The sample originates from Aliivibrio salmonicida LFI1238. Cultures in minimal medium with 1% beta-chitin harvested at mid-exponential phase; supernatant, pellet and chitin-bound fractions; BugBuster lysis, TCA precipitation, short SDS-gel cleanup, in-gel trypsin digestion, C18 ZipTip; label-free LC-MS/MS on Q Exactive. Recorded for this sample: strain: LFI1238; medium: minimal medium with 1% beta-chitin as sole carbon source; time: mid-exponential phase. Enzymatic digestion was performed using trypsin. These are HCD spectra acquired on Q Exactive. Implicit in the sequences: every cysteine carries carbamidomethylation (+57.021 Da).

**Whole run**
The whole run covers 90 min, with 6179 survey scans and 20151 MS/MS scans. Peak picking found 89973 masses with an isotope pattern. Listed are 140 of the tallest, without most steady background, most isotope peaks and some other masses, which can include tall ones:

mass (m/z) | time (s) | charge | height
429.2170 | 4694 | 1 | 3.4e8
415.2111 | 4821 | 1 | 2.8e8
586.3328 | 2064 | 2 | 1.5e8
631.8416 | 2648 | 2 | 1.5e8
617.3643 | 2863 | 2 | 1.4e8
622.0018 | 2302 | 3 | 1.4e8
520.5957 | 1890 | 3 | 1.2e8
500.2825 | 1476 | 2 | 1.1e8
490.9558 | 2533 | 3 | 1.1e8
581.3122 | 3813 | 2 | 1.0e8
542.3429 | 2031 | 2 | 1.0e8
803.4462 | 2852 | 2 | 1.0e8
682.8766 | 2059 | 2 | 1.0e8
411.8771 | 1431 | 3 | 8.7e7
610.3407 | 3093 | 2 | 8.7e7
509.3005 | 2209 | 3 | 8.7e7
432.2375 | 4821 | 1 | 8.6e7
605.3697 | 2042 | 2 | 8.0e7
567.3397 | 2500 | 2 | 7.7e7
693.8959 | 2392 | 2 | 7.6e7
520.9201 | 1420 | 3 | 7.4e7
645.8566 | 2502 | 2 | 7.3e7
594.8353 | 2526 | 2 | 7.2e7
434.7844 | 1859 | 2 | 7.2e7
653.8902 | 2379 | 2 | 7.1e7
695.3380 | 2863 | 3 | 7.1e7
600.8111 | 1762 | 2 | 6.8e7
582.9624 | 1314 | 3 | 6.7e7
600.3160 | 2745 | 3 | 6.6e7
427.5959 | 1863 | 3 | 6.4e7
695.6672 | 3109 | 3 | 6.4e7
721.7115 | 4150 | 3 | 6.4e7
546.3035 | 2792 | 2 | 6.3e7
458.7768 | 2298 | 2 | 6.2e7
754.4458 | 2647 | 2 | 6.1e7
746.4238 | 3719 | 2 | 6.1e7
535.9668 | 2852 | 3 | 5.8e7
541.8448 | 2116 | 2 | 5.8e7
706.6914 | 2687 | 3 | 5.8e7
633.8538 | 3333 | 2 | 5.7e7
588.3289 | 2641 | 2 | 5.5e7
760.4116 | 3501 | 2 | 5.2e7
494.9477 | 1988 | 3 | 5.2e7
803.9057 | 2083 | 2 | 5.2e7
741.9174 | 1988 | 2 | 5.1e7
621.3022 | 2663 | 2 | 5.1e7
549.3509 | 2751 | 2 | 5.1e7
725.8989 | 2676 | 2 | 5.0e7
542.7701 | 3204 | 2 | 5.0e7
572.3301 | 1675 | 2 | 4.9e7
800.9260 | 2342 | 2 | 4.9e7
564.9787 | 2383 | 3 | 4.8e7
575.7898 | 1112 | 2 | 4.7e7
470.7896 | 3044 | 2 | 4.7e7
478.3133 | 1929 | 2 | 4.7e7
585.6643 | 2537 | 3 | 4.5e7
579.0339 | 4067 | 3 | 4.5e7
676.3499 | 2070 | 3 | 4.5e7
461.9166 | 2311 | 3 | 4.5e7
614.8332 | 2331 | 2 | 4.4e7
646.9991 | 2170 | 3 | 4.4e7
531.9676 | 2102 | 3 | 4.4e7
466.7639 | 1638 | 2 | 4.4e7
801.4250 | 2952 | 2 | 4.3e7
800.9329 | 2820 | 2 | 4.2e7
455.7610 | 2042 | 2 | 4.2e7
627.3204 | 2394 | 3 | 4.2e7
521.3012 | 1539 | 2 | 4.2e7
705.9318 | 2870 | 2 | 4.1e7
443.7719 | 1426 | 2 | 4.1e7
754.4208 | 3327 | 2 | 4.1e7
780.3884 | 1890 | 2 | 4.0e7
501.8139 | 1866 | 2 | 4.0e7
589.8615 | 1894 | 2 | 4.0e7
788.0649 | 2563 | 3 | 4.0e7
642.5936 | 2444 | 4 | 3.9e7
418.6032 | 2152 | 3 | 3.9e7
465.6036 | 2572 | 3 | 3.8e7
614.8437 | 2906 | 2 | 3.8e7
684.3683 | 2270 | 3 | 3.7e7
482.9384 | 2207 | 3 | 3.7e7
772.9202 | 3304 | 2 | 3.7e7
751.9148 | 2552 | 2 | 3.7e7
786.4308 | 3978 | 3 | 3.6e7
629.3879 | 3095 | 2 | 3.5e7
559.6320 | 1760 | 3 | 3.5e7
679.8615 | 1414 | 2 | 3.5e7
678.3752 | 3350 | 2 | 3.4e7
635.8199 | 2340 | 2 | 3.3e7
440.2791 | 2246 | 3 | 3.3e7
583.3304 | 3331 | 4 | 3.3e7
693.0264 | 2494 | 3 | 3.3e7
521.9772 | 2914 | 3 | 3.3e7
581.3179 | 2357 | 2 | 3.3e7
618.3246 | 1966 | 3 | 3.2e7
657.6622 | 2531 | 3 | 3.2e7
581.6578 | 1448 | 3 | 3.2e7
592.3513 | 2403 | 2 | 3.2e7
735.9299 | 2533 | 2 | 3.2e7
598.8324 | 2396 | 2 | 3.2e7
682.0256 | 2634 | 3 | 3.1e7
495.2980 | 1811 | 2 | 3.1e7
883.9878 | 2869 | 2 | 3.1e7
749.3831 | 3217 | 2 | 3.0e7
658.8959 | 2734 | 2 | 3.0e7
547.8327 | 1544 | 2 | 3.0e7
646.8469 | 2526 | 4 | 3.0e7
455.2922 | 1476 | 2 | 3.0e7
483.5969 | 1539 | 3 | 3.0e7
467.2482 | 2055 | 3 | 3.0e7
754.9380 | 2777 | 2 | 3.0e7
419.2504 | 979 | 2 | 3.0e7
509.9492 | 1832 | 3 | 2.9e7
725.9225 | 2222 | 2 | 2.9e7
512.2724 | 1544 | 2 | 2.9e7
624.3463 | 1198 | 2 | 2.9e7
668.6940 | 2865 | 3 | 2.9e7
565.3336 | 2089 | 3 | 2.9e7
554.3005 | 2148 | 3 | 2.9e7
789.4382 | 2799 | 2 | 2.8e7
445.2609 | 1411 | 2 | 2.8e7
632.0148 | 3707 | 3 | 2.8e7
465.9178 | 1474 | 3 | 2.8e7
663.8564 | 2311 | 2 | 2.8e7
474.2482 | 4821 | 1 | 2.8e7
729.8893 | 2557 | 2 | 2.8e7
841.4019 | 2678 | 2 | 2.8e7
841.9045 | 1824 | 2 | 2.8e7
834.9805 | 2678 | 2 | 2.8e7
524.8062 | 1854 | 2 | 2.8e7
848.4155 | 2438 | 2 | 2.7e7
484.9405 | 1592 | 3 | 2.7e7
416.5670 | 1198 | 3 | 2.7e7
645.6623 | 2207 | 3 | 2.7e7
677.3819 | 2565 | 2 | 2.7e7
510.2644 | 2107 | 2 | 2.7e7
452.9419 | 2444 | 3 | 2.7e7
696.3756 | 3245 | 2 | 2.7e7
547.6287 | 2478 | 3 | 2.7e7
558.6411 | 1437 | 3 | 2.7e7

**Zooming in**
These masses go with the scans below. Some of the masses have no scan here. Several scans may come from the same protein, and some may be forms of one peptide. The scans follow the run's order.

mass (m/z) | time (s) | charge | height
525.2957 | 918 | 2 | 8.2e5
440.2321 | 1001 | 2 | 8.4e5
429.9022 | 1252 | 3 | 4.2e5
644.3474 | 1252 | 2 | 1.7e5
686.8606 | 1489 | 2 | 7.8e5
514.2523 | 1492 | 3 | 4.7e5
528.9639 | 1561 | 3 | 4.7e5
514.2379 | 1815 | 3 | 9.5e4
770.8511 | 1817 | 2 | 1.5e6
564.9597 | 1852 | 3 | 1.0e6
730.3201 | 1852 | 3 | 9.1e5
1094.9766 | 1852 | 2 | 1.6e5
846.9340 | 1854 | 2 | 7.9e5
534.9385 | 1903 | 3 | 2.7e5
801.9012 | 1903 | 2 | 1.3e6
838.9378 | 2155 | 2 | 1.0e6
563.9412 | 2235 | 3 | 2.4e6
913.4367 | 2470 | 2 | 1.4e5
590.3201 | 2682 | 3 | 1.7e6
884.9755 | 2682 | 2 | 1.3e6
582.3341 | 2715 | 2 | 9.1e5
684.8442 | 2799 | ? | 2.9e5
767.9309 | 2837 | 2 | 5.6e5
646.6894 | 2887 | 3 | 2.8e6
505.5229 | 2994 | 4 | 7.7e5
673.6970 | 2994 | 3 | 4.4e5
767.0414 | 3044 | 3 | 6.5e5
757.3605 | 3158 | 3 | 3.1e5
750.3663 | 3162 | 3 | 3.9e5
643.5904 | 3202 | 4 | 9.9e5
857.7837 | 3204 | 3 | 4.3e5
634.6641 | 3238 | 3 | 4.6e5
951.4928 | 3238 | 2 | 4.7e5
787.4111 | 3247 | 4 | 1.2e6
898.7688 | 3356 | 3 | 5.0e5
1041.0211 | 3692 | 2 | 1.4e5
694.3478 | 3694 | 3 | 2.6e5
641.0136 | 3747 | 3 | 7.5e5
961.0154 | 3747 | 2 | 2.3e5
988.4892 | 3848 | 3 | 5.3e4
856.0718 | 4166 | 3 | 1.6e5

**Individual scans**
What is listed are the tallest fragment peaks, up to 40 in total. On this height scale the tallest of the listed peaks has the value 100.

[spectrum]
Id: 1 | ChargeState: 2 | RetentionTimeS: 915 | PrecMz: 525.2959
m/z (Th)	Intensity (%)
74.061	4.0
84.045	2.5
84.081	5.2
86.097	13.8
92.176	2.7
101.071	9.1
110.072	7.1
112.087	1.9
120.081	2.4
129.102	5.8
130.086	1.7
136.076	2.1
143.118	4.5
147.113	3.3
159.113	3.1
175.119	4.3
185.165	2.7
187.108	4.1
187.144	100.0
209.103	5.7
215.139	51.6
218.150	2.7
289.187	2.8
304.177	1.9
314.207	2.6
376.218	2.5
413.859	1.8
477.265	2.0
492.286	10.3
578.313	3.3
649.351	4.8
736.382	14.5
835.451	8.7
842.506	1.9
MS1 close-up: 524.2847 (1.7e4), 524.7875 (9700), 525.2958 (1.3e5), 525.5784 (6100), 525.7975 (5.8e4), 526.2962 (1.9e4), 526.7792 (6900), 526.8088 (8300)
Fragment annotation:
y1	147.113
y2	218.150
y3	289.187
y4	376.218
y5	477.265
y6	578.313
y7	649.351
y8	736.382
y9	835.451
b2	215.139
b3	314.207
y1-H2O	129.102
y1-NH3	130.086
a1	74.061
a2	187.144
internal-VS-CO	159.113
internal-VS	187.108
imm(K-NH3)	84.081
imm(L/I)	86.097
Peptide: TLVSATTSAAK
Confidence: near certain
Protein: Exported protein (VSAL_II0797, B6ES66)

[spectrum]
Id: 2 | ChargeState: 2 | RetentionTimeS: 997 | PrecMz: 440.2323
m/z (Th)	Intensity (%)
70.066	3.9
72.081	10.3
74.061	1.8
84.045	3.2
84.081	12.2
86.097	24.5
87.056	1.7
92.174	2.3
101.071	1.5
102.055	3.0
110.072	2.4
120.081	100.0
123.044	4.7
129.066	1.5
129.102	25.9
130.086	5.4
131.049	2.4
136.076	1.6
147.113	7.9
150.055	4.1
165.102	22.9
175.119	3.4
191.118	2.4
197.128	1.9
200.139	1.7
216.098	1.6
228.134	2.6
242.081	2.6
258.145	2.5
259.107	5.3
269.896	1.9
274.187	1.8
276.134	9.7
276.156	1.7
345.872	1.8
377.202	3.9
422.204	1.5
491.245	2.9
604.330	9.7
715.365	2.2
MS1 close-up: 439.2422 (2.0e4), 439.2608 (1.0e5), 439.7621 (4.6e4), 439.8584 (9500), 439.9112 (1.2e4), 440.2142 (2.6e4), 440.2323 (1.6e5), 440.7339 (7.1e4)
Fragment annotation:
y1	147.113
y2	276.156
y3	377.202
y4	491.245
y5	604.330
b2	276.134
y1-H2O	129.102
y1-NH3	130.086
y2-H2O	258.145
y6-NH3	715.365
b2-NH3	259.107
internal-LN-CO	200.139
internal-NT	216.098
internal-LN	228.134
imm(T)	74.061
imm(E-H2O)	84.045
imm(K-NH3)	84.081
imm(L/I)	86.097
imm(N)	87.056
imm(Q)	101.071
imm(E)	102.055
imm(F)	120.081
Peptide: FQLNTEK
Confidence: near certain
Protein: Lipoprotein (VSAL_I0919, B6EI93)

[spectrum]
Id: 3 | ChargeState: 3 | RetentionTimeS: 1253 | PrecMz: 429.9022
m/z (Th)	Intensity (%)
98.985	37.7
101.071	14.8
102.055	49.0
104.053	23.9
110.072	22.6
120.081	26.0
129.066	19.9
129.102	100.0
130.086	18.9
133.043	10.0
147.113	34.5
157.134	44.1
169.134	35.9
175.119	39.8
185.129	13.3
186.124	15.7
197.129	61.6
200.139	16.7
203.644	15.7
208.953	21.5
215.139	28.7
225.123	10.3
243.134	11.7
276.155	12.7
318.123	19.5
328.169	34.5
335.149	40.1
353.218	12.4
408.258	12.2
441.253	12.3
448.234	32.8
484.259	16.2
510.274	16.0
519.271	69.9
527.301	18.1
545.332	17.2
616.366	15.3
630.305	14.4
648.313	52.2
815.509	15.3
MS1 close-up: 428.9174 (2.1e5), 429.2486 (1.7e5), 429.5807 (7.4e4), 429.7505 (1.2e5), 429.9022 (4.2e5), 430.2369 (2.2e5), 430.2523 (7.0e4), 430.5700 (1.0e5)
Fragment annotation:
y1	175.119
y2	335.149
y3	448.234
y4	519.271
y5	648.313
b2	200.139
b5	527.301
y2-NH3	318.123
y5-H2O	630.305
b5-NH3	510.274
internal-PVM	328.169
internal-PVMI	441.253
imm(E)	102.055
imm(M)	104.053
imm(C(cam))	133.043
Peptide: AKPVMIEAICR
Confidence: near certain
Protein: Phosphoribosylaminoimidazole-succinocarboxamide synthase (purC, B6EMJ7)

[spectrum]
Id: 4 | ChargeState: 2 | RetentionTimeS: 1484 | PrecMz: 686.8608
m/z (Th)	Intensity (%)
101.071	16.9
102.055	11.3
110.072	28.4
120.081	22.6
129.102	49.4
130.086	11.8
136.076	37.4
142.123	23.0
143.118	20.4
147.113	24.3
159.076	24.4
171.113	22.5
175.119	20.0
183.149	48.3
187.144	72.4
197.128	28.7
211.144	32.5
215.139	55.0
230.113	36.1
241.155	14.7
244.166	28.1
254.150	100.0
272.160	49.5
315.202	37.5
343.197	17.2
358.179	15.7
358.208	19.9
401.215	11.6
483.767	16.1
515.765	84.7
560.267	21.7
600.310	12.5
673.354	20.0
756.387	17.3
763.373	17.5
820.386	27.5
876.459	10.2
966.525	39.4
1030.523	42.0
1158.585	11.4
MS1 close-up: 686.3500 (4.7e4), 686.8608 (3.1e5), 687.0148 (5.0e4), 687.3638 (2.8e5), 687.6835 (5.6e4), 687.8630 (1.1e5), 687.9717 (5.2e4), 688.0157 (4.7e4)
Fragment annotation:
y1	147.113
y2	244.166
y3	358.208
y5	560.267
y6	673.354
y7	820.386
y9	1030.523
y9 2+	515.765
y11	1158.585
b2	215.139
b3	272.160
b4	343.197
y1-H2O	129.102
y1-NH3	130.086
y7-CH4SO	756.387
y9-CH4SO	966.525
y9-CH4SO 2+	483.767
b2-H2O	197.128
b3-H2O	254.150
a2	187.144
a4	315.202
internal-TG	159.076
internal-PI-CO	183.149
internal-PI	211.144
internal-TGA	230.113
internal-PIM[Oxidation]	358.179
Peptide: ITGAPIM[Oxidation]LSDNPK
Confidence: near certain
Protein: Phosphoribosylaminoimidazole-succinocarboxamide synthase (purC, B6EMJ7)

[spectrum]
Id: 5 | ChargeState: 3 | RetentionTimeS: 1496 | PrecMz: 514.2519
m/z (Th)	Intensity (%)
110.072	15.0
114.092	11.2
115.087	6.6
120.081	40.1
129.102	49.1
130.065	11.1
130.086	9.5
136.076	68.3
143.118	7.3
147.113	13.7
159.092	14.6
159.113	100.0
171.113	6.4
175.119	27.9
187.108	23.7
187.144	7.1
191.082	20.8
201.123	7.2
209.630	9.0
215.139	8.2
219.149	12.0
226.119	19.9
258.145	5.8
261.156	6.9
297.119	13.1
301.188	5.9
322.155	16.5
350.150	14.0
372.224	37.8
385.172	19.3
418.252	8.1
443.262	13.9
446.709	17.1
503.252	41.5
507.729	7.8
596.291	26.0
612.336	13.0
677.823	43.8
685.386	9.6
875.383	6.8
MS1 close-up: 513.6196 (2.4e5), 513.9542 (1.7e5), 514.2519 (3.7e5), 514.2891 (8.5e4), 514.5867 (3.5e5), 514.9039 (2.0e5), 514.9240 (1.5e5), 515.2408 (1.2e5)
Fragment annotation:
y1	175.119
y3	418.252
y3 2+	209.630
y7 2+	446.709
y8 2+	503.252
y9 2+	596.291
y10 2+	677.823
b2	187.108
y7-NH3	875.383
a2	159.113
internal-LT-CO	187.144
internal-LT	215.139
internal-YW-CO	322.155
internal-YW	350.150
imm(Y)	136.076
imm(W)	159.092
Peptide: SVYWLTEEDSRR
Confidence: near certain
Protein: Phosphoribosylaminoimidazole-succinocarboxamide synthase (purC, B6EMJ7)

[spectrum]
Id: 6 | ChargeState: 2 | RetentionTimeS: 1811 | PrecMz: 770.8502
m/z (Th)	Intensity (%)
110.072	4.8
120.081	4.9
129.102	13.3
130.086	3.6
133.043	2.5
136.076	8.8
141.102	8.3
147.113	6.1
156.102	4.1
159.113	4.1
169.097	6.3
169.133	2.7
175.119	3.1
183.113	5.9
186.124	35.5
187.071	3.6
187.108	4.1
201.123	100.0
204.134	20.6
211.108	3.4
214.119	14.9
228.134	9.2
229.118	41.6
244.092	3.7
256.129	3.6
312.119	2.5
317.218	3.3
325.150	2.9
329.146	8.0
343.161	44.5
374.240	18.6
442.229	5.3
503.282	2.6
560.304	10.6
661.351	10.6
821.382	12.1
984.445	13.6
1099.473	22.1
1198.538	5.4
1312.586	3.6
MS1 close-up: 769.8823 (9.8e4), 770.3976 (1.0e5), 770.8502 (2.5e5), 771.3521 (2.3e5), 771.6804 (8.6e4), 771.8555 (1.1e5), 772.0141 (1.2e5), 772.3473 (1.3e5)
Fragment annotation:
y1	147.113
y2	204.134
y3	317.218
y4	374.240
y5	503.282
y6	560.304
y7	661.351
y8	821.382
y9	984.445
y10	1099.473
y11	1198.538
y12	1312.586
b2	229.118
b3	343.161
b4	442.229
y1-H2O	129.102
y1-NH3	130.086
y2-H2O	186.124
y2-NH3	187.108
b2-H2O	211.108
b3-H2O	325.150
a2	201.123
internal-GE	187.071
internal-NV	214.119
internal-IN	228.134
internal-GEG	244.092
internal-NVD	329.146
imm(C(cam))	133.043
imm(Y)	136.076
Peptide: DINVDYCTGEGLGK
Confidence: near certain
Protein: Lipoprotein (VSAL_I0919, B6EI93)

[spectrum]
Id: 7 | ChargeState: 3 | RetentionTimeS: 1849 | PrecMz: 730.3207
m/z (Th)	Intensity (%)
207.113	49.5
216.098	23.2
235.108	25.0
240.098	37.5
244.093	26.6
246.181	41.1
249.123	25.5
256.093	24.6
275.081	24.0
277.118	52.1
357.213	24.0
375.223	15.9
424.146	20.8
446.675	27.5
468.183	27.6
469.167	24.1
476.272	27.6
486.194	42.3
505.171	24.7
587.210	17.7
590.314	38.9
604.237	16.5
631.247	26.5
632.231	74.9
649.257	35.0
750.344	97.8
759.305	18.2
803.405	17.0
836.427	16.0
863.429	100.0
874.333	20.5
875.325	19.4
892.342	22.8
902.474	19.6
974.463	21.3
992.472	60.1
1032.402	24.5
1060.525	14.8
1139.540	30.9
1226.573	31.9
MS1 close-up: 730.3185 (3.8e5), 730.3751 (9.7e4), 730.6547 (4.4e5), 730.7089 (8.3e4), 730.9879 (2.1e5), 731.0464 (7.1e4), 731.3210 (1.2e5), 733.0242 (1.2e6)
Fragment annotation:
y2	246.181
y3	375.223
y4	476.272
y5	590.314
y6	750.344
y7	863.429
y8	992.472
y9	1139.540
y10	1226.573
b4	486.194
b5	649.257
b7	892.342
y3-H2O	357.213
y8-H2O	974.463
b2-NH3	240.098
b4-H2O	468.183
b4-NH3	469.167
b5-H2O	631.247
b5-NH3	632.231
b6-H2O	759.305
b7-H2O	874.333
b7-NH3	875.325
b9-H2O	1032.402
internal-SF-CO	207.113
internal-NT	216.098
internal-SF	235.108
internal-QD	244.093
internal-FE-CO	249.123
internal-CN	275.081
internal-FE	277.118
internal-CNTE	505.171
Peptide: QQDNYQDASFELCNTEVK
Confidence: near certain
Protein: Lipoprotein (VSAL_I0919, B6EI93)

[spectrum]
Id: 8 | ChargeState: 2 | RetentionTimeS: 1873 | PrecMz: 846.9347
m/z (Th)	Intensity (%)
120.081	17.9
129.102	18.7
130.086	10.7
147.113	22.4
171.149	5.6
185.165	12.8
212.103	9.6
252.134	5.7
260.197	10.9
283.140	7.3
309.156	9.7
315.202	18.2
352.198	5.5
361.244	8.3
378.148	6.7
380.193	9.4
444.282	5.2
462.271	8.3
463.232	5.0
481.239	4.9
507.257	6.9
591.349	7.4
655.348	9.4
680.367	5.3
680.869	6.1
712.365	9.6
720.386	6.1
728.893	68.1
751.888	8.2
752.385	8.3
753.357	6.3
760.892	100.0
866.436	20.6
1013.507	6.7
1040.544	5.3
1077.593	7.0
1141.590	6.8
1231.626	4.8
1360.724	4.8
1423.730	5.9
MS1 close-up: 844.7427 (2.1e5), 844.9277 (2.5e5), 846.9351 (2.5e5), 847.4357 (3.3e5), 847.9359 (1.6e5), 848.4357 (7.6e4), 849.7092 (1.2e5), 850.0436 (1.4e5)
Fragment annotation:
y1	147.113
y2	260.197
y3	361.244
y5	655.348
y9	1040.544
y10	1141.590
y13	1423.730
y13 2+	712.365
y14 2+	760.892
b5	481.239
y1-H2O	129.102
y1-NH3	130.086
y4-CH4SO	444.282
y5-CH4SO	591.349
y10-CH4SO	1077.593
y13-CH4SO 2+	680.367
y14-CH4SO 2+	728.893
y14-H2O 2+	751.888
y14-NH3 2+	752.385
b3-H2O	252.134
b5-H2O	463.232
internal-PN	212.103
internal-PNA	283.140
internal-PPN	309.156
internal-PPNA	380.193
imm(F)	120.081
y13-CH4SO 2+ 13C	680.869
Peptide: ATPPNATNSAIFM[Oxidation]TIK
Confidence: near certain
Protein: Exported protein (VSAL_II0797, B6ES66)

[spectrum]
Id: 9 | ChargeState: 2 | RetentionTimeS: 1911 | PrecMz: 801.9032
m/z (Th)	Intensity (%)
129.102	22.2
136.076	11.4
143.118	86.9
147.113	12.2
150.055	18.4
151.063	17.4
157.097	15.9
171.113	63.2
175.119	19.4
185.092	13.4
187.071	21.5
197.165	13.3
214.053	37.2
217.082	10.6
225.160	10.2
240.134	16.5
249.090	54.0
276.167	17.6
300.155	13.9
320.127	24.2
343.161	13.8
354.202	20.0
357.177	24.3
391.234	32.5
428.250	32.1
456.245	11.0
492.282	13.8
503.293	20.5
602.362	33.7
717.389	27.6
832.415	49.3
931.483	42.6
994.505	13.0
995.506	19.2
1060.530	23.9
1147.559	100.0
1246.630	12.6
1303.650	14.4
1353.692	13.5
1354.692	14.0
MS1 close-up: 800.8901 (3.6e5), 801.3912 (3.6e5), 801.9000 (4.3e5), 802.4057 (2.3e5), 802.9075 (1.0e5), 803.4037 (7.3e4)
Fragment annotation:
y1	175.119
y2	276.167
y4	503.293
y5	602.362
y6	717.389
y7	832.415
y8	931.483
y9	1060.530
y10	1147.559
y11	1246.630
y12	1303.650
b2	171.113
b3	300.155
b4	357.177
b5	456.245
a2	143.118
a5	428.250
internal-GV-CO	129.102
internal-GV	157.097
internal-EG	187.071
internal-SE	217.082
Peptide: GIEGVSEVDDVNITR
Confidence: near certain
Protein: Phosphoribosylaminoimidazole-succinocarboxamide synthase (purC, B6EMJ7)
Looks chimeric with: TM[Oxidation]ASTVSACLATPFK (2+), giving y1 147.113, b2 249.090, b3 320.127, y3 391.234, y4 492.282, y9 994.505

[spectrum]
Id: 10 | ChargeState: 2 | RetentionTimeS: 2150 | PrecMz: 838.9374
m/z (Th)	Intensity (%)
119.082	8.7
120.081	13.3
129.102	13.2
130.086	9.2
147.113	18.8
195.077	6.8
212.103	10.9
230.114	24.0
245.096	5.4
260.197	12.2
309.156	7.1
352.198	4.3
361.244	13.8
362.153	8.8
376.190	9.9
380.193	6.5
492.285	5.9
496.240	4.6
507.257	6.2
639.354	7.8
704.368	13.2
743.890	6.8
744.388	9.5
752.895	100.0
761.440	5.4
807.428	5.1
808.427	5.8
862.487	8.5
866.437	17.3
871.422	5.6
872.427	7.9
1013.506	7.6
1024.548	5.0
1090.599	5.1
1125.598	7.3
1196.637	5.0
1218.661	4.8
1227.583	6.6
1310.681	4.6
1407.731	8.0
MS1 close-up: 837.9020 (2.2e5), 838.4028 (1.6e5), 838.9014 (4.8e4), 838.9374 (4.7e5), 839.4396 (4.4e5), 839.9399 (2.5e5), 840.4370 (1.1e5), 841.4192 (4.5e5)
Relative to scan 8, this peptide measures about 15.99 Da lighter. The peaks in common include that scan's y1, y2 and y3. Shifted by that mass, divided by the ion's charge: scan 8's y5 to 639.354, y9 to 1024.548, y10 to 1125.598, y13 to 1407.731, y13 2+ to 704.368.
Fragment annotation:
y1	147.113
y2	260.197
y3	361.244
y4	492.285
y5	639.354
y9	1024.548
y10	1125.598
y11	1196.637
y12	1310.681
y13	1407.731
y13 2+	704.368
y14 2+	752.895
y1-H2O	129.102
y1-NH3	130.086
y14-H2O 2+	743.890
y14-NH3 2+	744.388
internal-PN	212.103
internal-PPN	309.156
internal-PPNA	380.193
imm(F)	120.081
Peptide: ATPPNATNSAIFMTIK
Confidence: near certain
Protein: Exported protein (VSAL_II0797, B6ES66)
Looks chimeric with: TQTQQDLTATLDTLK (2+), giving b2 230.114, y7 761.440, y8 862.487, y10 1090.599, y11 1218.661

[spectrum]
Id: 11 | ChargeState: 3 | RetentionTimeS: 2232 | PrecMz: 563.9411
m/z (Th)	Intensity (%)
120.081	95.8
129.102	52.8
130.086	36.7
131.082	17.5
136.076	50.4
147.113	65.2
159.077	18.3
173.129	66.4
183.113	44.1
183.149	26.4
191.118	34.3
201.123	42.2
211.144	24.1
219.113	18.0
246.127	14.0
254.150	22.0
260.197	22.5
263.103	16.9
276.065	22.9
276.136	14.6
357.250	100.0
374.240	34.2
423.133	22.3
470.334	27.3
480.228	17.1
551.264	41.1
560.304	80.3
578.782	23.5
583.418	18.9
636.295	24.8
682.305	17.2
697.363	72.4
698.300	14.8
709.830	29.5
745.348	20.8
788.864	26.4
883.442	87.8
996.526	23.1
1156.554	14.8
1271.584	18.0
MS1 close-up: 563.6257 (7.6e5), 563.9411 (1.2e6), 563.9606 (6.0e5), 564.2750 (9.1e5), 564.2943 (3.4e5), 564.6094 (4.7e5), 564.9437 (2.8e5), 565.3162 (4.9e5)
Fragment annotation:
y1	147.113
y2	260.197
y4	374.240
y6	560.304
y7	697.363
y8	883.442
y9	996.526
y10	1156.554
y10 2+	578.782
y11	1271.584
y11 2+	636.295
y12 2+	709.830
y13 2+	745.348
y14 2+	788.864
b2	201.123
y1-H2O	129.102
y1-NH3	130.086
b2-H2O	183.113
b3-H2O	254.150
a2	173.129
internal-SA-CO	131.082
internal-SA	159.077
internal-AF-CO	191.118
internal-AF	219.113
internal-FD	263.103
internal-DC	276.065
internal-FDC	423.133
imm(F)	120.081
Peptide: ISAFDCIWHGEGGLK
Confidence: near certain
Protein: Phosphoribosylaminoimidazole-succinocarboxamide synthase (purC, B6EMJ7)
Looks chimeric with: KGM[Oxidation]FAM[Oxidation]MNYLLPLK (3+), giving y3 357.250, y4 470.334, b4 480.228, b5 551.264, y5 583.418, b6 698.300

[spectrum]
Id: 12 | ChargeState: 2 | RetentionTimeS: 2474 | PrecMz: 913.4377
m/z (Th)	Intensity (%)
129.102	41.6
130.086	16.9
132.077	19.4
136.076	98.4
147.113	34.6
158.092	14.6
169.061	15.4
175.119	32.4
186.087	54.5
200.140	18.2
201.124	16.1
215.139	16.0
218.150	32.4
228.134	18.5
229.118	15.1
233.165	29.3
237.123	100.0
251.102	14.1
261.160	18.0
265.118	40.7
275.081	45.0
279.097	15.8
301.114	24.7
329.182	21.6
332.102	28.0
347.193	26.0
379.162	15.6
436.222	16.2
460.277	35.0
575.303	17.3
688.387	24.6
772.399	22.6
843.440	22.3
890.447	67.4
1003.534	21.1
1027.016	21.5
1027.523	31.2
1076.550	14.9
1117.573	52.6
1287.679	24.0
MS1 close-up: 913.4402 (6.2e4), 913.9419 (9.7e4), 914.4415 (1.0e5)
Fragment annotation:
y1	147.113
y2	218.150
y3	347.193
y4	460.277
y5	575.303
y6	688.387
y8	890.447
y9	1003.534
y10	1117.573
y12	1287.679
b2	265.118
b3	379.162
y1-H2O	129.102
y1-NH3	130.086
y2-H2O	200.140
y2-NH3	201.124
y3-H2O	329.182
a2	237.123
internal-IN	228.134
internal-DL	229.118
internal-NC	275.081
internal-NCG	332.102
imm(Y)	136.076
Peptide: TYNCGINISDLDIEAK
Confidence: near certain
Protein: Exported protein (VSAL_I0884, B6EHZ0)

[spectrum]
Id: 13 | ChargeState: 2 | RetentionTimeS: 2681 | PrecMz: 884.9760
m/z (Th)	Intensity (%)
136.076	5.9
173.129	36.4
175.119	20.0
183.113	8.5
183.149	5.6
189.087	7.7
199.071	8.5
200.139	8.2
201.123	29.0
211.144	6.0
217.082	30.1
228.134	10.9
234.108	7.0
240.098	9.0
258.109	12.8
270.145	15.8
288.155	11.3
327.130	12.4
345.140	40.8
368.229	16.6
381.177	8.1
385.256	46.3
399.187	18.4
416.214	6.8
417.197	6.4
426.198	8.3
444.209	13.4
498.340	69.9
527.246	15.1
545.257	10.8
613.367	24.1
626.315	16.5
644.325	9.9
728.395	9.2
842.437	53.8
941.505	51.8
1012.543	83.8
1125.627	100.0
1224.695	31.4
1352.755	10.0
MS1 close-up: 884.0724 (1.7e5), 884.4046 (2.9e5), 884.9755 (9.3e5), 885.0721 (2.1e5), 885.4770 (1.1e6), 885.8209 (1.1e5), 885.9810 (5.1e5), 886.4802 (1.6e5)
Fragment annotation:
y1	175.119
y3	385.256
y4	498.340
y5	613.367
y6	728.395
y7	842.437
y8	941.505
y9	1012.543
y10	1125.627
y11	1224.695
y12	1352.755
b2	201.123
b3	288.155
b4	417.197
b5	545.257
b6	644.325
y3-NH3	368.229
b2-H2O	183.113
b3-H2O	270.145
b4-H2O	399.187
b5-H2O	527.246
b6-H2O	626.315
a2	173.129
internal-LP-CO	183.149
internal-SE-CO	189.087
internal-SE-H2O	199.071
internal-QV-CO	200.139
internal-LP	211.144
internal-SE	217.082
internal-QV	228.134
internal-EQ-H2O	240.098
internal-EQ	258.109
internal-SEQ-H2O	327.130
internal-SEQ	345.140
internal-SEQV	444.209
Peptide: SLSEQVLAVNDDLPIR
Confidence: near certain
Protein: Phosphoribosylaminoimidazole-succinocarboxamide synthase (purC, B6EMJ7)

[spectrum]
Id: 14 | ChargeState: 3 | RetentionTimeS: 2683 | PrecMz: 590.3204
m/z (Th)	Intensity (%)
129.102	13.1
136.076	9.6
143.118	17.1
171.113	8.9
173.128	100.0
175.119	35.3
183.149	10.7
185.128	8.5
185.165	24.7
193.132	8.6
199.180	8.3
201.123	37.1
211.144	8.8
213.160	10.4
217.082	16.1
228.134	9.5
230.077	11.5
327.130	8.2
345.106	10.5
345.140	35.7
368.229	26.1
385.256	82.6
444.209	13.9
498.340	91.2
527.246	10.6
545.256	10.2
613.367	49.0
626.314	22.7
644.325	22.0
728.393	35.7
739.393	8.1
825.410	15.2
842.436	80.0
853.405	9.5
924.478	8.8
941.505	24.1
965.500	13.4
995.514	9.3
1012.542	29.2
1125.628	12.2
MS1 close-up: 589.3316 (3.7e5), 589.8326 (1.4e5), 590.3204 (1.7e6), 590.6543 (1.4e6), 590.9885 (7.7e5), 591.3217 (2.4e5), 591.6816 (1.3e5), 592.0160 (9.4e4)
The same neutral mass as scan 13, in a different charge state and at about the same time. The peaks in common include that scan's y3, y4, y5, y6, y7, y8, y9 and y10.
Fragment annotation:
y1	175.119
y3	385.256
y3 2+	193.132
y4	498.340
y5	613.367
y6	728.393
y7	842.436
y8	941.505
y9	1012.542
y10	1125.628
b2	201.123
b5	545.256
b6	644.325
y3-NH3	368.229
y7-NH3	825.410
y8-NH3	924.478
y9-NH3	995.514
b5-H2O	527.246
b6-H2O	626.314
b7-H2O	739.393
a2	173.128
internal-AV-CO	143.118
internal-AV	171.113
internal-LP-CO	183.149
internal-LA	185.128
internal-VL-CO	185.165
internal-LP	211.144
internal-VL	213.160
internal-SE	217.082
internal-QV	228.134
internal-ND	230.077
internal-SEQ-H2O	327.130
internal-NDD	345.106
internal-SEQ	345.140
internal-SEQV	444.209
Peptide: SLSEQVLAVNDDLPIR
Confidence: near certain
Protein: Phosphoribosylaminoimidazole-succinocarboxamide synthase (purC, B6EMJ7)

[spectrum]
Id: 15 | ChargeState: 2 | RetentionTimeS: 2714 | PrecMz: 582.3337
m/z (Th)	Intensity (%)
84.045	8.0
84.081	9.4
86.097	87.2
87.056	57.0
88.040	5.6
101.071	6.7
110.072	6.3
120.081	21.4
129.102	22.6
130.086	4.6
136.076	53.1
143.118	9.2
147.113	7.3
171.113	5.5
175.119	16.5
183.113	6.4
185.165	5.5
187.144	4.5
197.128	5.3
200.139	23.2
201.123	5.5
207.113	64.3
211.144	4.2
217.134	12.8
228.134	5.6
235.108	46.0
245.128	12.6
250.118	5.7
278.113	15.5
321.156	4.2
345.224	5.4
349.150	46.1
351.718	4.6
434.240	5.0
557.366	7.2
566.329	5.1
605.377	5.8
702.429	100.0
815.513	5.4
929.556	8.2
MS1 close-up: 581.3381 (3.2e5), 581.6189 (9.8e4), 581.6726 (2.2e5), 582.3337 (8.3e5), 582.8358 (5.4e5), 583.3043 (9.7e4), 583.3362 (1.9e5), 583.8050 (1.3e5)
Fragment annotation:
y1	175.119
y3	345.224
y5	605.377
y6	702.429
y6 2+	351.718
y7	815.513
y8	929.556
b2	235.108
b3	349.150
a2	207.113
a3	321.156
internal-IG-CO	143.118
internal-IG	171.113
internal-NI-CO	200.139
internal-IP	211.144
internal-PF-CO	217.134
internal-NI	228.134
internal-PF	245.128
internal-YN-CO	250.118
internal-YN	278.113
imm(L/I)	86.097
imm(N)	87.056
imm(F)	120.081
imm(Y)	136.076
Peptide: AYNIPFIGIR
Confidence: near certain
Protein: Phosphorylase (VSAL_I1055, B6EIU6)

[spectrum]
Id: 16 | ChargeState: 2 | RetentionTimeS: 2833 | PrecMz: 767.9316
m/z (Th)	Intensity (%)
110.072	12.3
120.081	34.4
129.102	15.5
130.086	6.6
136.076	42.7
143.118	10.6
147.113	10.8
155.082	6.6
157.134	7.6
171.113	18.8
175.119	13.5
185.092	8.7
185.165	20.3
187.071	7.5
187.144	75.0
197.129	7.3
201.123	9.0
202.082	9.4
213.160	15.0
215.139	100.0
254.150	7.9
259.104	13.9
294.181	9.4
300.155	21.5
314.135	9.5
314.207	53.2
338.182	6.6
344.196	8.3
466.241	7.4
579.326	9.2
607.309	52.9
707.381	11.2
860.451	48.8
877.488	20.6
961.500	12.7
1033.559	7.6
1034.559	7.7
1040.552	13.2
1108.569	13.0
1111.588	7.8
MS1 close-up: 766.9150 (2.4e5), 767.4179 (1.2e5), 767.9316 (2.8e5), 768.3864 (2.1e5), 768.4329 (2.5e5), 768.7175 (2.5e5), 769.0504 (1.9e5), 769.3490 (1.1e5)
Fragment annotation:
y1	147.113
y2	294.181
y5	607.309
y8	860.451
y9	961.500
y10	1108.569
b2	215.139
b3	314.207
y1-H2O	129.102
y1-NH3	130.086
b2-H2O	197.129
a2	187.144
internal-PG	155.082
internal-PS	185.092
internal-IV-CO	185.165
internal-IV	213.160
internal-PGV	254.150
internal-PSE	314.135
imm(F)	120.081
Peptide: TIVIFTPGVPSEFK
Confidence: near certain
Protein: CinA-like protein (VSAL_I1773, B6EN47)

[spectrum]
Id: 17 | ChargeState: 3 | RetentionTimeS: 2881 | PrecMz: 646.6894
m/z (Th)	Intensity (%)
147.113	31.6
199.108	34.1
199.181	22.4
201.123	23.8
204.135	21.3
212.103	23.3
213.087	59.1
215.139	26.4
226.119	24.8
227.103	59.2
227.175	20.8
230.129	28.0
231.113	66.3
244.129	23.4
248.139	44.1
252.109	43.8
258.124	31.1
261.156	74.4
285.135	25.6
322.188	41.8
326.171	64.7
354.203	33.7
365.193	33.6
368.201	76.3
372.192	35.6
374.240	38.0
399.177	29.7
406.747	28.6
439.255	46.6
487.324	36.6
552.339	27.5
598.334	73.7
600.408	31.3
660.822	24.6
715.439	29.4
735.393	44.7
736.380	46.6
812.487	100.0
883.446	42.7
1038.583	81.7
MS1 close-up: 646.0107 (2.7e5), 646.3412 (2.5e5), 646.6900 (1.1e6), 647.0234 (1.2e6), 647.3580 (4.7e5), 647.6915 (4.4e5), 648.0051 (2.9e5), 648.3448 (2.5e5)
Fragment annotation:
y1	147.113
y2	261.156
y3	374.240
y4	487.324
y5	600.408
y6	715.439
y7	812.487
y7 2+	406.747
y9	1038.583
y2-NH3	244.129
b2-H2O	258.124
b3-NH3	372.192
b5-H2O	598.334
b6-H2O	735.393
b6-NH3	736.380
b6-H2O 2+	368.201
b7-NH3	883.446
b11-H2O 2+	660.822
a2	248.139
internal-PE-CO	199.108
internal-LL-CO	199.181
internal-PD	213.087
internal-PE	227.103
internal-LL	227.175
internal-NH	252.109
internal-HF	285.135
internal-PDI	326.171
internal-LNH	365.193
internal-NHF	399.177
internal-PDIL	439.255
internal-PDILL	552.339
Peptide: QFLLNHFPEPDILLNK
Confidence: near certain
Protein: Phosphoribosylaminoimidazole-succinocarboxamide synthase (purC, B6EMJ7)

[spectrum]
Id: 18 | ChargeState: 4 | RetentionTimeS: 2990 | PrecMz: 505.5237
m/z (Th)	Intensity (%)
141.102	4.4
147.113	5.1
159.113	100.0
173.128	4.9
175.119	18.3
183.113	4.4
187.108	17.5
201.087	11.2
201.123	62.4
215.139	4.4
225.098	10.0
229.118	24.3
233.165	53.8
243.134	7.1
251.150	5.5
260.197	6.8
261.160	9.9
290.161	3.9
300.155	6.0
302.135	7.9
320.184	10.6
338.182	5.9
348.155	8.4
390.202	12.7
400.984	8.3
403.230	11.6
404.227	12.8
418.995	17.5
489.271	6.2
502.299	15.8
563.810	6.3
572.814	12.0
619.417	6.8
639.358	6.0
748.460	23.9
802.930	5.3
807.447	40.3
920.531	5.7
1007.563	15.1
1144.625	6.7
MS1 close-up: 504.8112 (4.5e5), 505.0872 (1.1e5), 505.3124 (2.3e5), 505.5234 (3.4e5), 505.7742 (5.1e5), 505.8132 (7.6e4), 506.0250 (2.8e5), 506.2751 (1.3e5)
Fragment annotation:
y1	175.119
y3	403.230
y4	502.299
y5	639.358
y5 2+	320.184
y7	807.447
y7 2+	404.227
y8	920.531
y9	1007.563
y10	1144.625
y10 2+	572.814
y14 2+	802.930
b2	187.108
b3	302.135
y10-H2O 2+	563.810
a2	159.113
internal-SI-CO	173.128
internal-SI-H2O	183.113
internal-AE	201.087
internal-SI	201.123
internal-HS	225.098
internal-DL	229.118
internal-FI-CO	233.165
internal-IH	251.150
internal-FI	261.160
internal-DLA	300.155
internal-IHS	338.182
internal-AEF	348.155
internal-EFI	390.202
Peptide: SVDLAEFIHSIPAHVLDR
Confidence: near certain
Protein: Exported protein (VSAL_I0884, B6EHZ0)

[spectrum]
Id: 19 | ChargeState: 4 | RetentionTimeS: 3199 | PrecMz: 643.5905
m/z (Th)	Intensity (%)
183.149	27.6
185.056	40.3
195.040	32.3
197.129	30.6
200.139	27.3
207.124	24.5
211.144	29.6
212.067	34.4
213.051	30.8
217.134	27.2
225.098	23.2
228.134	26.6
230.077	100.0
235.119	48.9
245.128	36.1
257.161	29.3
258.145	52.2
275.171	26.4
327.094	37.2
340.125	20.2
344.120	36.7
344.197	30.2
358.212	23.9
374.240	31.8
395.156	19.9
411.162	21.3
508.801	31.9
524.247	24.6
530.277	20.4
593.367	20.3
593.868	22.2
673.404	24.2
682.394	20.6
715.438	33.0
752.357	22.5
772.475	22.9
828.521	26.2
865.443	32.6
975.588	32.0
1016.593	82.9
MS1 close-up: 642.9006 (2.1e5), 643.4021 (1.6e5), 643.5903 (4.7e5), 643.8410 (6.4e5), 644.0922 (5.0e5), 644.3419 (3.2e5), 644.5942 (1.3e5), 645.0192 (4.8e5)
Fragment annotation:
y2	275.171
y3	374.240
y5	673.404
y6	772.475
y8	1016.593
y8 2+	508.801
y11 2+	682.394
b2	230.077
b3	344.120
y2-H2O	257.161
y2-NH3	258.145
b2-H2O	212.067
b2-NH3	213.051
b3-NH3	327.094
internal-IP-CO	183.149
internal-NL-CO	200.139
internal-PH-CO	207.124
internal-IP	211.144
internal-PF-CO	217.134
internal-SH	225.098
internal-NL	228.134
internal-PH	235.119
internal-PF	245.128
internal-DSH	340.125
internal-PFV	344.197
internal-ADSH	411.162
internal-PFVW	530.277
Peptide: DNNLADSHILDIPHPFVWIVQK
Confidence: very likely
Protein: Phosphoribosylaminoimidazole-succinocarboxamide synthase (purC, B6EMJ7)

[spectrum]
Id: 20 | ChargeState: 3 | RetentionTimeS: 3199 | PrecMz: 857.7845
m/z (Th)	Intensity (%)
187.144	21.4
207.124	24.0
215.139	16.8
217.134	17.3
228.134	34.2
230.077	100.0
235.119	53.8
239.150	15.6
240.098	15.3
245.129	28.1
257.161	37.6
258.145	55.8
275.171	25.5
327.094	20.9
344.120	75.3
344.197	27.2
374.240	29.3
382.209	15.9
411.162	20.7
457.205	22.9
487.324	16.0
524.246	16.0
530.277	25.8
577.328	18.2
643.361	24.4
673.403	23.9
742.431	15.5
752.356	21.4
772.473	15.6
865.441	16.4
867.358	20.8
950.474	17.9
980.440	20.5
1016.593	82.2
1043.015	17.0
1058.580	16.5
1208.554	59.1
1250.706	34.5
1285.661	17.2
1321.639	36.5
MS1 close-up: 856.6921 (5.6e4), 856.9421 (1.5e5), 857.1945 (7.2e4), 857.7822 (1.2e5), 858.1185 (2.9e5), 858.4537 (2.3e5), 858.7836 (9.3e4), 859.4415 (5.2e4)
The same neutral mass as scan 19, in a different charge state and at about the same time. Shared peaks include that scan's b2, b3, y2, y3, y5, y6 and y8.
Fragment annotation:
y2	275.171
y3	374.240
y4	487.324
y5	673.403
y6	772.473
y8	1016.593
y9 2+	577.328
y10	1250.706
b2	230.077
b3	344.120
b4	457.205
b8	867.358
b9	980.440
b11	1208.554
b12	1321.639
b18 2+	1043.015
y2-H2O	257.161
y2-NH3	258.145
b3-NH3	327.094
internal-PH-CO	207.124
internal-PF-CO	217.134
internal-NL	228.134
internal-PH	235.119
internal-PF	245.129
internal-PFV	344.197
internal-ADSH	411.162
internal-PFVW	530.277
internal-PFVWI	643.361
internal-PFVWIV	742.431
Peptide: DNNLADSHILDIPHPFVWIVQK
Confidence: near certain
Protein: Phosphoribosylaminoimidazole-succinocarboxamide synthase (purC, B6EMJ7)

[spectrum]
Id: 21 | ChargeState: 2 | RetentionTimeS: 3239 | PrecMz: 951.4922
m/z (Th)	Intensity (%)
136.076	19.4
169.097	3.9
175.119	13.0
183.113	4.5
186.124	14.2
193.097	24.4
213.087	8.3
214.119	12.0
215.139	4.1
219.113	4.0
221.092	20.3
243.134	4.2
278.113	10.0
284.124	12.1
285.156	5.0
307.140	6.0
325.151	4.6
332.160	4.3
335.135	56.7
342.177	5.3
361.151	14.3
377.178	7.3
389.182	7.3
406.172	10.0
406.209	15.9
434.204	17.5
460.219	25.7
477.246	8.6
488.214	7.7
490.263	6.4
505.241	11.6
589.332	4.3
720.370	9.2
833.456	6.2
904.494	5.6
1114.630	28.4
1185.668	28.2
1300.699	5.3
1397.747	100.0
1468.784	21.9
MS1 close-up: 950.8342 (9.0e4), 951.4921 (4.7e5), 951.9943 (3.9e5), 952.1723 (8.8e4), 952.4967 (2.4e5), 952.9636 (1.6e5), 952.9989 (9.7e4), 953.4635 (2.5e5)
Fragment annotation:
y1	175.119
y3	377.178
y4	490.263
y5	589.332
y6	720.370
y7	833.456
y8	904.494
y10	1114.630
y11	1185.668
y12	1300.699
y13	1397.747
y14	1468.784
b2	221.092
b3	335.135
b4	434.204
b5	505.241
b5-NH3	488.214
a2	193.097
a3	307.140
a4	406.209
a5	477.246
internal-AP	169.097
internal-NV-CO	186.124
internal-PD	213.087
internal-NV	214.119
internal-YN	278.113
internal-APD	284.124
internal-NVA	285.156
imm(Y)	136.076
Peptide: GYNVAPDAPLAIMVISDR
Confidence: near certain
Protein: Phosphoribosylaminoimidazole-succinocarboxamide synthase (purC, B6EMJ7)

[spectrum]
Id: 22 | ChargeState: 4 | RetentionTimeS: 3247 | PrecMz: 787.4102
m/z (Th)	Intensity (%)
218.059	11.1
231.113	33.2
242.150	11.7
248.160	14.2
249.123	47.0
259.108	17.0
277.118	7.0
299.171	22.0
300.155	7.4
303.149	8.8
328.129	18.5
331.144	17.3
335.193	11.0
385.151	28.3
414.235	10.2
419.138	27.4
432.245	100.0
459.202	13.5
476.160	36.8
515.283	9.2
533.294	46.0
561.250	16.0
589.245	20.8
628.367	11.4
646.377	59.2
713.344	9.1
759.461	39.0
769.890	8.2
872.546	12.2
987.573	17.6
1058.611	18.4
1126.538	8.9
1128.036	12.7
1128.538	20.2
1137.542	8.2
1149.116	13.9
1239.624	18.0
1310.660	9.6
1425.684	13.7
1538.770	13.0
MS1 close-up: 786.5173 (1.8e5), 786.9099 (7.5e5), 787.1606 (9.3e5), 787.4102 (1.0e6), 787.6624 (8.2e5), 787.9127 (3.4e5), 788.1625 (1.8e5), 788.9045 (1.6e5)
Fragment annotation:
y2	248.160
y3	335.193
y4	432.245
y5	533.294
y6	646.377
y7	759.461
y8	872.546
y9	987.573
y10	1058.611
y20 2+	1149.116
b2	277.118
y4-H2O	414.235
y5-H2O	515.283
y6-H2O	628.367
b2-H2O	259.108
b3-H2O	419.138
b4-H2O	476.160
b5-H2O	589.245
b19-H2O 2+	1128.036
b19-NH3 2+	1128.538
a2	249.123
internal-CG	218.059
internal-IQ	242.150
internal-GIQ	299.171
internal-LAD	300.155
internal-CGI	331.144
internal-CGIQ	459.202
Peptide: EFCGIQIPERLEKDEELADLLLTPSTK at M+2
Confidence: very likely
Protein: Phosphoribosylaminoimidazole-succinocarboxamide synthase (purC, B6EMJ7)

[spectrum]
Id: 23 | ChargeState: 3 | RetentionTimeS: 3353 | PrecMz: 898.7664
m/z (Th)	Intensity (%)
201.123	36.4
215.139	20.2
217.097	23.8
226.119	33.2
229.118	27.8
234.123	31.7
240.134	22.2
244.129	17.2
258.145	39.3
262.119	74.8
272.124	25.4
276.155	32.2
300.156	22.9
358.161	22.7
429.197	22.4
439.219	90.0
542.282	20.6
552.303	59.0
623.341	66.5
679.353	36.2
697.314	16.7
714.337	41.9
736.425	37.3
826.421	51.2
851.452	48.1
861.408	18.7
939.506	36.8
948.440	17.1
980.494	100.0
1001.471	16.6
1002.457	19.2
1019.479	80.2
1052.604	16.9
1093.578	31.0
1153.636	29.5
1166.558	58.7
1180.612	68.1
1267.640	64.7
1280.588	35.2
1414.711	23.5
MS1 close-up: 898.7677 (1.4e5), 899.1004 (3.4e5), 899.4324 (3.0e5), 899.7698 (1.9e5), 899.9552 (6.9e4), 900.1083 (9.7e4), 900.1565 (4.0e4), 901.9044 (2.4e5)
Fragment annotation:
y2	276.155
y3	439.219
y4	552.303
y5	623.341
y6	736.425
y7	851.452
y8	980.494
y9	1093.578
y10	1180.612
y11	1267.640
y12	1414.711
b2	244.129
b6	714.337
b7	861.408
b8	948.440
b9	1019.479
b10	1166.558
b11	1280.588
y2-H2O	258.145
b2-H2O	226.119
b6-NH3	697.314
b9-H2O	1001.471
b9-NH3	1002.457
internal-SI	201.123
internal-DI	229.118
internal-NF-CO	234.123
internal-NF	262.119
internal-DIA	300.156
internal-DIE	358.161
internal-EDIA	429.197
Peptide: KDIENNFSAFNFSSIEDIALYEK
Confidence: near certain
Protein: Phosphoribosylaminoimidazole-succinocarboxamide synthase (purC, B6EMJ7)

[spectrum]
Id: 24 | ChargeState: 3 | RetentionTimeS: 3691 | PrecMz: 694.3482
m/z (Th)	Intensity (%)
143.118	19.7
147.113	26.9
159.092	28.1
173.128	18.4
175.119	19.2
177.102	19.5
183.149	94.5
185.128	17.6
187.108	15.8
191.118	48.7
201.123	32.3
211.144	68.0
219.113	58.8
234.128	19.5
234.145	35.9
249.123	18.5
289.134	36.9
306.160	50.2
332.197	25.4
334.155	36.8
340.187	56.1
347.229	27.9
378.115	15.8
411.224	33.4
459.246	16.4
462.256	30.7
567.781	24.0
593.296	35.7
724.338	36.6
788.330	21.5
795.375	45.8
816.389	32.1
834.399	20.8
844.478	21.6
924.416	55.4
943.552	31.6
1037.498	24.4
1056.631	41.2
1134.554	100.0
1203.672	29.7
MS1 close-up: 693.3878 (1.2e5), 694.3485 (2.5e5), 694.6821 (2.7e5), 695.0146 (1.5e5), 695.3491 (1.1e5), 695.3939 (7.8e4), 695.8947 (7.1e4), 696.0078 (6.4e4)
Fragment annotation:
y1	147.113
y2	234.145
y3	347.229
y4	462.256
y5	593.296
y6	724.338
y7	795.375
y8	924.416
y9	1037.498
y10	1134.554
y10 2+	567.781
b2	219.113
b3	332.197
b8	834.399
b8-H2O	816.389
a2	191.118
internal-SL-CO	173.128
internal-LP-CO	183.149
internal-AL	185.128
internal-SL	201.123
internal-LP	211.144
internal-PLE	340.187
internal-MMD	378.115
internal-PLEA	411.224
Peptide: FALATENSLPLEAMMDLSK
Confidence: near certain
Protein: Phosphoribosylaminoimidazole-succinocarboxamide synthase (purC, B6EMJ7)

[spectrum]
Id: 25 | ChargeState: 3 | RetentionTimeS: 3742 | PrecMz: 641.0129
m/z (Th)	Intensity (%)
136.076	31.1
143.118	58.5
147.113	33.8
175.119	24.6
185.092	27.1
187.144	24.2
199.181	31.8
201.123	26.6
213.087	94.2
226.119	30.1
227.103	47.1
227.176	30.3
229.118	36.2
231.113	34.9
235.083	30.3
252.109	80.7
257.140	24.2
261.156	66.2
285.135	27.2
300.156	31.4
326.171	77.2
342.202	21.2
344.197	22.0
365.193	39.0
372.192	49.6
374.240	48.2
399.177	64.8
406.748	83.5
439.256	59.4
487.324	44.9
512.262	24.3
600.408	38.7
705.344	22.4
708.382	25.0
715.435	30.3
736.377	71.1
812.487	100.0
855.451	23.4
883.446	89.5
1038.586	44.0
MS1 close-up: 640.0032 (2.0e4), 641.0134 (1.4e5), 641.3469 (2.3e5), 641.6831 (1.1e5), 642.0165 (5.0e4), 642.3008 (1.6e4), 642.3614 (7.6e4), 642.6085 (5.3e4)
Compared with scan 17, the neutral mass is about 17.03 Da lighter. Shared peaks include scan 17's y2, y3, y4, y5, y6, y7, y7 2+ and y9.
Fragment annotation:
y1	147.113
y2	261.156
y3	374.240
y4	487.324
y5	600.408
y6	715.435
y7	812.487
y7 2+	406.748
y9	1038.586
b3	372.192
b6	736.377
b7	883.446
a2	231.113
a3	344.197
a6	708.382
a7	855.451
internal-PD-CO	185.092
internal-LL-CO	199.181
internal-DI-CO	201.123
internal-PD	213.087
internal-PE	227.103
internal-LL	227.176
internal-DI	229.118
internal-NH	252.109
internal-HF-CO	257.140
internal-HF	285.135
internal-PDI	326.171
internal-DIL	342.202
internal-LNH	365.193
internal-NHF	399.177
internal-PDIL	439.256
internal-LNHF	512.262
Peptide: [Gln->pyro-Glu]-QFLLNHFPEPDILLNK
Confidence: near certain
Protein: Phosphoribosylaminoimidazole-succinocarboxamide synthase (purC, B6EMJ7)

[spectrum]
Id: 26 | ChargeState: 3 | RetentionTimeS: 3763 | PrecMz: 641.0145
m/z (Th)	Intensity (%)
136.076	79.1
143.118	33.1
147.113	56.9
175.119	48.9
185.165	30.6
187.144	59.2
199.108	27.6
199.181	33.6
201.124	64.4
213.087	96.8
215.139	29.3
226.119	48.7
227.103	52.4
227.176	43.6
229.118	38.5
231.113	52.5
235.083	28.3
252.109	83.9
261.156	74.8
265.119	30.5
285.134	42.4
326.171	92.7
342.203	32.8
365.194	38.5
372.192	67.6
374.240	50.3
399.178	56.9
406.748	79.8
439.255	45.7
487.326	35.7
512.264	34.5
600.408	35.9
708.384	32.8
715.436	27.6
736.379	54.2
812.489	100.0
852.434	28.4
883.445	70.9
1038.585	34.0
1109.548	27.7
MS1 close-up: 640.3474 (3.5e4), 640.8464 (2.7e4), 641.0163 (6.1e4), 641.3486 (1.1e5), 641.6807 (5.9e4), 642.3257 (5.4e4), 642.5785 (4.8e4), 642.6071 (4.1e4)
The same precursor as scan 25 and at about the same time. The peaks in common include that scan's y2, y3, y4, y5, y6, y7, y7 2+ and y9.
Fragment annotation:
y1	147.113
y2	261.156
y3	374.240
y4	487.326
y5	600.408
y6	715.436
y7	812.489
y7 2+	406.748
y9	1038.585
b3	372.192
b6	736.379
b7	883.445
b9	1109.548
a2	231.113
a6	708.384
internal-PDI	326.171
internal-DIL	342.203
internal-LNH	365.194
internal-NHF	399.178
internal-PDIL	439.255
internal-LNHF	512.264
Peptide: [Gln->pyro-Glu]-QFLLNHFPEPDILLNK
Confidence: near certain
Protein: Phosphoribosylaminoimidazole-succinocarboxamide synthase (purC, B6EMJ7)

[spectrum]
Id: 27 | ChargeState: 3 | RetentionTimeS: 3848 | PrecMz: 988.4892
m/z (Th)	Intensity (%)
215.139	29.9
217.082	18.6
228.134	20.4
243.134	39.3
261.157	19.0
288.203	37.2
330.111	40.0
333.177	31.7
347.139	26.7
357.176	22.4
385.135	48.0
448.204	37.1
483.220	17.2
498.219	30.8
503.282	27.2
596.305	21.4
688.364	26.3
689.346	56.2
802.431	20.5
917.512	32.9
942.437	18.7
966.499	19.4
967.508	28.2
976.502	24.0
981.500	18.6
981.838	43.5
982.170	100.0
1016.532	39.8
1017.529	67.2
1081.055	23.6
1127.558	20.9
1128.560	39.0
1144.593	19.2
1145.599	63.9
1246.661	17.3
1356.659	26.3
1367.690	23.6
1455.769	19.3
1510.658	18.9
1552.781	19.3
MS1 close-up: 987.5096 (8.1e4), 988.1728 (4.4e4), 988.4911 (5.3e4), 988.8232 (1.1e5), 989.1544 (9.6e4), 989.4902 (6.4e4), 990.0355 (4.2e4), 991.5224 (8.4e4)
Fragment annotation:
y2	261.157
y4	503.282
y9	1127.558
y12	1356.659
y14	1552.781
b3	347.139
b9	942.437
b3-NH3	330.111
Peptide: QAM[Oxidation]LPEGAQLIENPVGTACGFFIELNK
Confidence: very likely
Protein: CinA-like protein (VSAL_I1773, B6EN47)

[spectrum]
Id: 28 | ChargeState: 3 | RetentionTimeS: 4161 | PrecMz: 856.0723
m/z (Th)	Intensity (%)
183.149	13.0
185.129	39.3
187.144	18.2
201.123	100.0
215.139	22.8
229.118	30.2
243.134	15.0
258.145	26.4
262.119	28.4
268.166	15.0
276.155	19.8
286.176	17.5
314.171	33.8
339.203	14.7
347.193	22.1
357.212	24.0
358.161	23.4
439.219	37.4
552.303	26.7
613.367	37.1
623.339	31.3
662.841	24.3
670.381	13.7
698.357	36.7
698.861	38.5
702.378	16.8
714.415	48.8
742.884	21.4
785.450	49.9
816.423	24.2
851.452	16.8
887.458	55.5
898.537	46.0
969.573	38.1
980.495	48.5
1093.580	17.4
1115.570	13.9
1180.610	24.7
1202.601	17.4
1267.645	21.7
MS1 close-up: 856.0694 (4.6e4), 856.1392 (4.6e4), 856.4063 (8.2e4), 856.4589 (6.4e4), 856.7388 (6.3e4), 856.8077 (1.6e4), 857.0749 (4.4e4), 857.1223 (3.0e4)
Compared with scan 23, the neutral mass is about 128.08 Da lighter. Recurring here: scan 23's y3, y4, y5, y7, y8, y9, y10 and y11.
Fragment annotation:
y2	276.155
y3	439.219
y4	552.303
y5	623.339
y7	851.452
y8	980.495
y9	1093.580
y10	1180.610
y11	1267.645
b2	229.118
b3	358.161
y2-H2O	258.145
a2	201.123
Peptide: DIENNFSAFNFSSIEDIALYEK
Confidence: near certain
Protein: Phosphoribosylaminoimidazole-succinocarboxamide synthase (purC, B6EMJ7)

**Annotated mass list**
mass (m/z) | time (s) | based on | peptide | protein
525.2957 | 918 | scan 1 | TLVSATTSAAK | Exported protein (B6ES66)
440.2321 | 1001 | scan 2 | FQLNTEK | Lipoprotein (B6EI93)
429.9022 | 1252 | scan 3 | AKPVMIEAICR | purC
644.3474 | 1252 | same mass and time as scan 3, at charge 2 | AKPVMIEAICR | purC
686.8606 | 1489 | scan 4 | ITGAPIM[Oxidation]LSDNPK | purC
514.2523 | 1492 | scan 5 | SVYWLTEEDSRR | purC
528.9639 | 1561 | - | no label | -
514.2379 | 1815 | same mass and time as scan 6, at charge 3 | DINVDYCTGEGLGK | Lipoprotein (B6EI93)
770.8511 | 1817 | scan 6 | DINVDYCTGEGLGK | Lipoprotein (B6EI93)
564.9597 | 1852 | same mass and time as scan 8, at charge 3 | ATPPNATNSAIFM[Oxidation]TIK | Exported protein (B6ES66)
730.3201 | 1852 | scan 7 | QQDNYQDASFELCNTEVK | Lipoprotein (B6EI93)
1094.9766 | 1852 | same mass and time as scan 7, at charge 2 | QQDNYQDASFELCNTEVK | Lipoprotein (B6EI93)
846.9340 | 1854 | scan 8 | ATPPNATNSAIFM[Oxidation]TIK | Exported protein (B6ES66)
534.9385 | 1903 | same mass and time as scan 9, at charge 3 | GIEGVSEVDDVNITR | purC
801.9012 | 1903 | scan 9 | GIEGVSEVDDVNITR | purC
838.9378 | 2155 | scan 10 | ATPPNATNSAIFMTIK | Exported protein (B6ES66)
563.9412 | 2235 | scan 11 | ISAFDCIWHGEGGLK | purC
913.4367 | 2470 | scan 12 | TYNCGINISDLDIEAK | Exported protein (B6EHZ0)
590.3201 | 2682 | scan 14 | SLSEQVLAVNDDLPIR | purC
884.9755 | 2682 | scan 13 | SLSEQVLAVNDDLPIR | purC
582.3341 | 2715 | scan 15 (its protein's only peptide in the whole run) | AYNIPFIGIR | Phosphorylase (B6EIU6) (rests on one peptide)
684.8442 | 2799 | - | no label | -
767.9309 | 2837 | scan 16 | TIVIFTPGVPSEFK | CinA-like protein (B6EN47)
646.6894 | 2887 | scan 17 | QFLLNHFPEPDILLNK | purC
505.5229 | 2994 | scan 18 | SVDLAEFIHSIPAHVLDR | Exported protein (B6EHZ0)
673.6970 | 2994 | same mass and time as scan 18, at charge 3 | SVDLAEFIHSIPAHVLDR | Exported protein (B6EHZ0)
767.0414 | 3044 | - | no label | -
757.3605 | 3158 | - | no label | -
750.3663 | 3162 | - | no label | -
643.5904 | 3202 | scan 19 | DNNLADSHILDIPHPFVWIVQK | purC
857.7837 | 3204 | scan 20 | DNNLADSHILDIPHPFVWIVQK | purC
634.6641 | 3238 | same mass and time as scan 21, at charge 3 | GYNVAPDAPLAIMVISDR | purC
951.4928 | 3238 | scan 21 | GYNVAPDAPLAIMVISDR | purC
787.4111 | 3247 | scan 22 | EFCGIQIPERLEKDEELADLLLTPSTK at M+2 | purC
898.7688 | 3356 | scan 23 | KDIENNFSAFNFSSIEDIALYEK | purC
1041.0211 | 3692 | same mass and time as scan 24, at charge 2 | FALATENSLPLEAMMDLSK | purC
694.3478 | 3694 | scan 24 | FALATENSLPLEAMMDLSK | purC
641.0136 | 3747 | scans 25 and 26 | [Gln->pyro-Glu]-QFLLNHFPEPDILLNK | purC
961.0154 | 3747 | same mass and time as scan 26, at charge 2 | [Gln->pyro-Glu]-QFLLNHFPEPDILLNK | purC
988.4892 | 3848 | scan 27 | QAM[Oxidation]LPEGAQLIENPVGTACGFFIELNK | CinA-like protein (B6EN47)
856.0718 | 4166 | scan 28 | DIENNFSAFNFSSIEDIALYEK | purC

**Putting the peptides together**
- Scans 1, 8 and 10: 2 peptides of Exported protein (VSAL_II0797, B6ES66). These scans cover residues 32-47 and 55-65 of its 148 residues.
- Scans 2, 6 and 7: 3 peptides of Lipoprotein (VSAL_I0919, B6EI93). These scans cover residues 23-40, 60-66 and 73-86 of its 108 residues.
- Scans 3, 4, 5, 9, 11, 13, 14, 17, 19, 20, 21, 22, 23, 24, 25, 26 and 28: 13 peptides of Phosphoribosylaminoimidazole-succinocarboxamide synthase (purC, B6EMJ7). These scans cover residues 2-17, 29-40, 46-78, 100-132, 149-175, 180-217, 291-306, 313-331 and 340-352 of its 367 residues.
- Scans 12 and 18: 2 peptides of Exported protein (VSAL_I0884, B6EHZ0). These scans cover residues 64-79 and 109-126 of its 137 residues.
- Scans 16 and 27: 2 peptides of CinA-like protein (VSAL_I1773, B6EN47). These scans cover residues 118-158 of its 410 residues.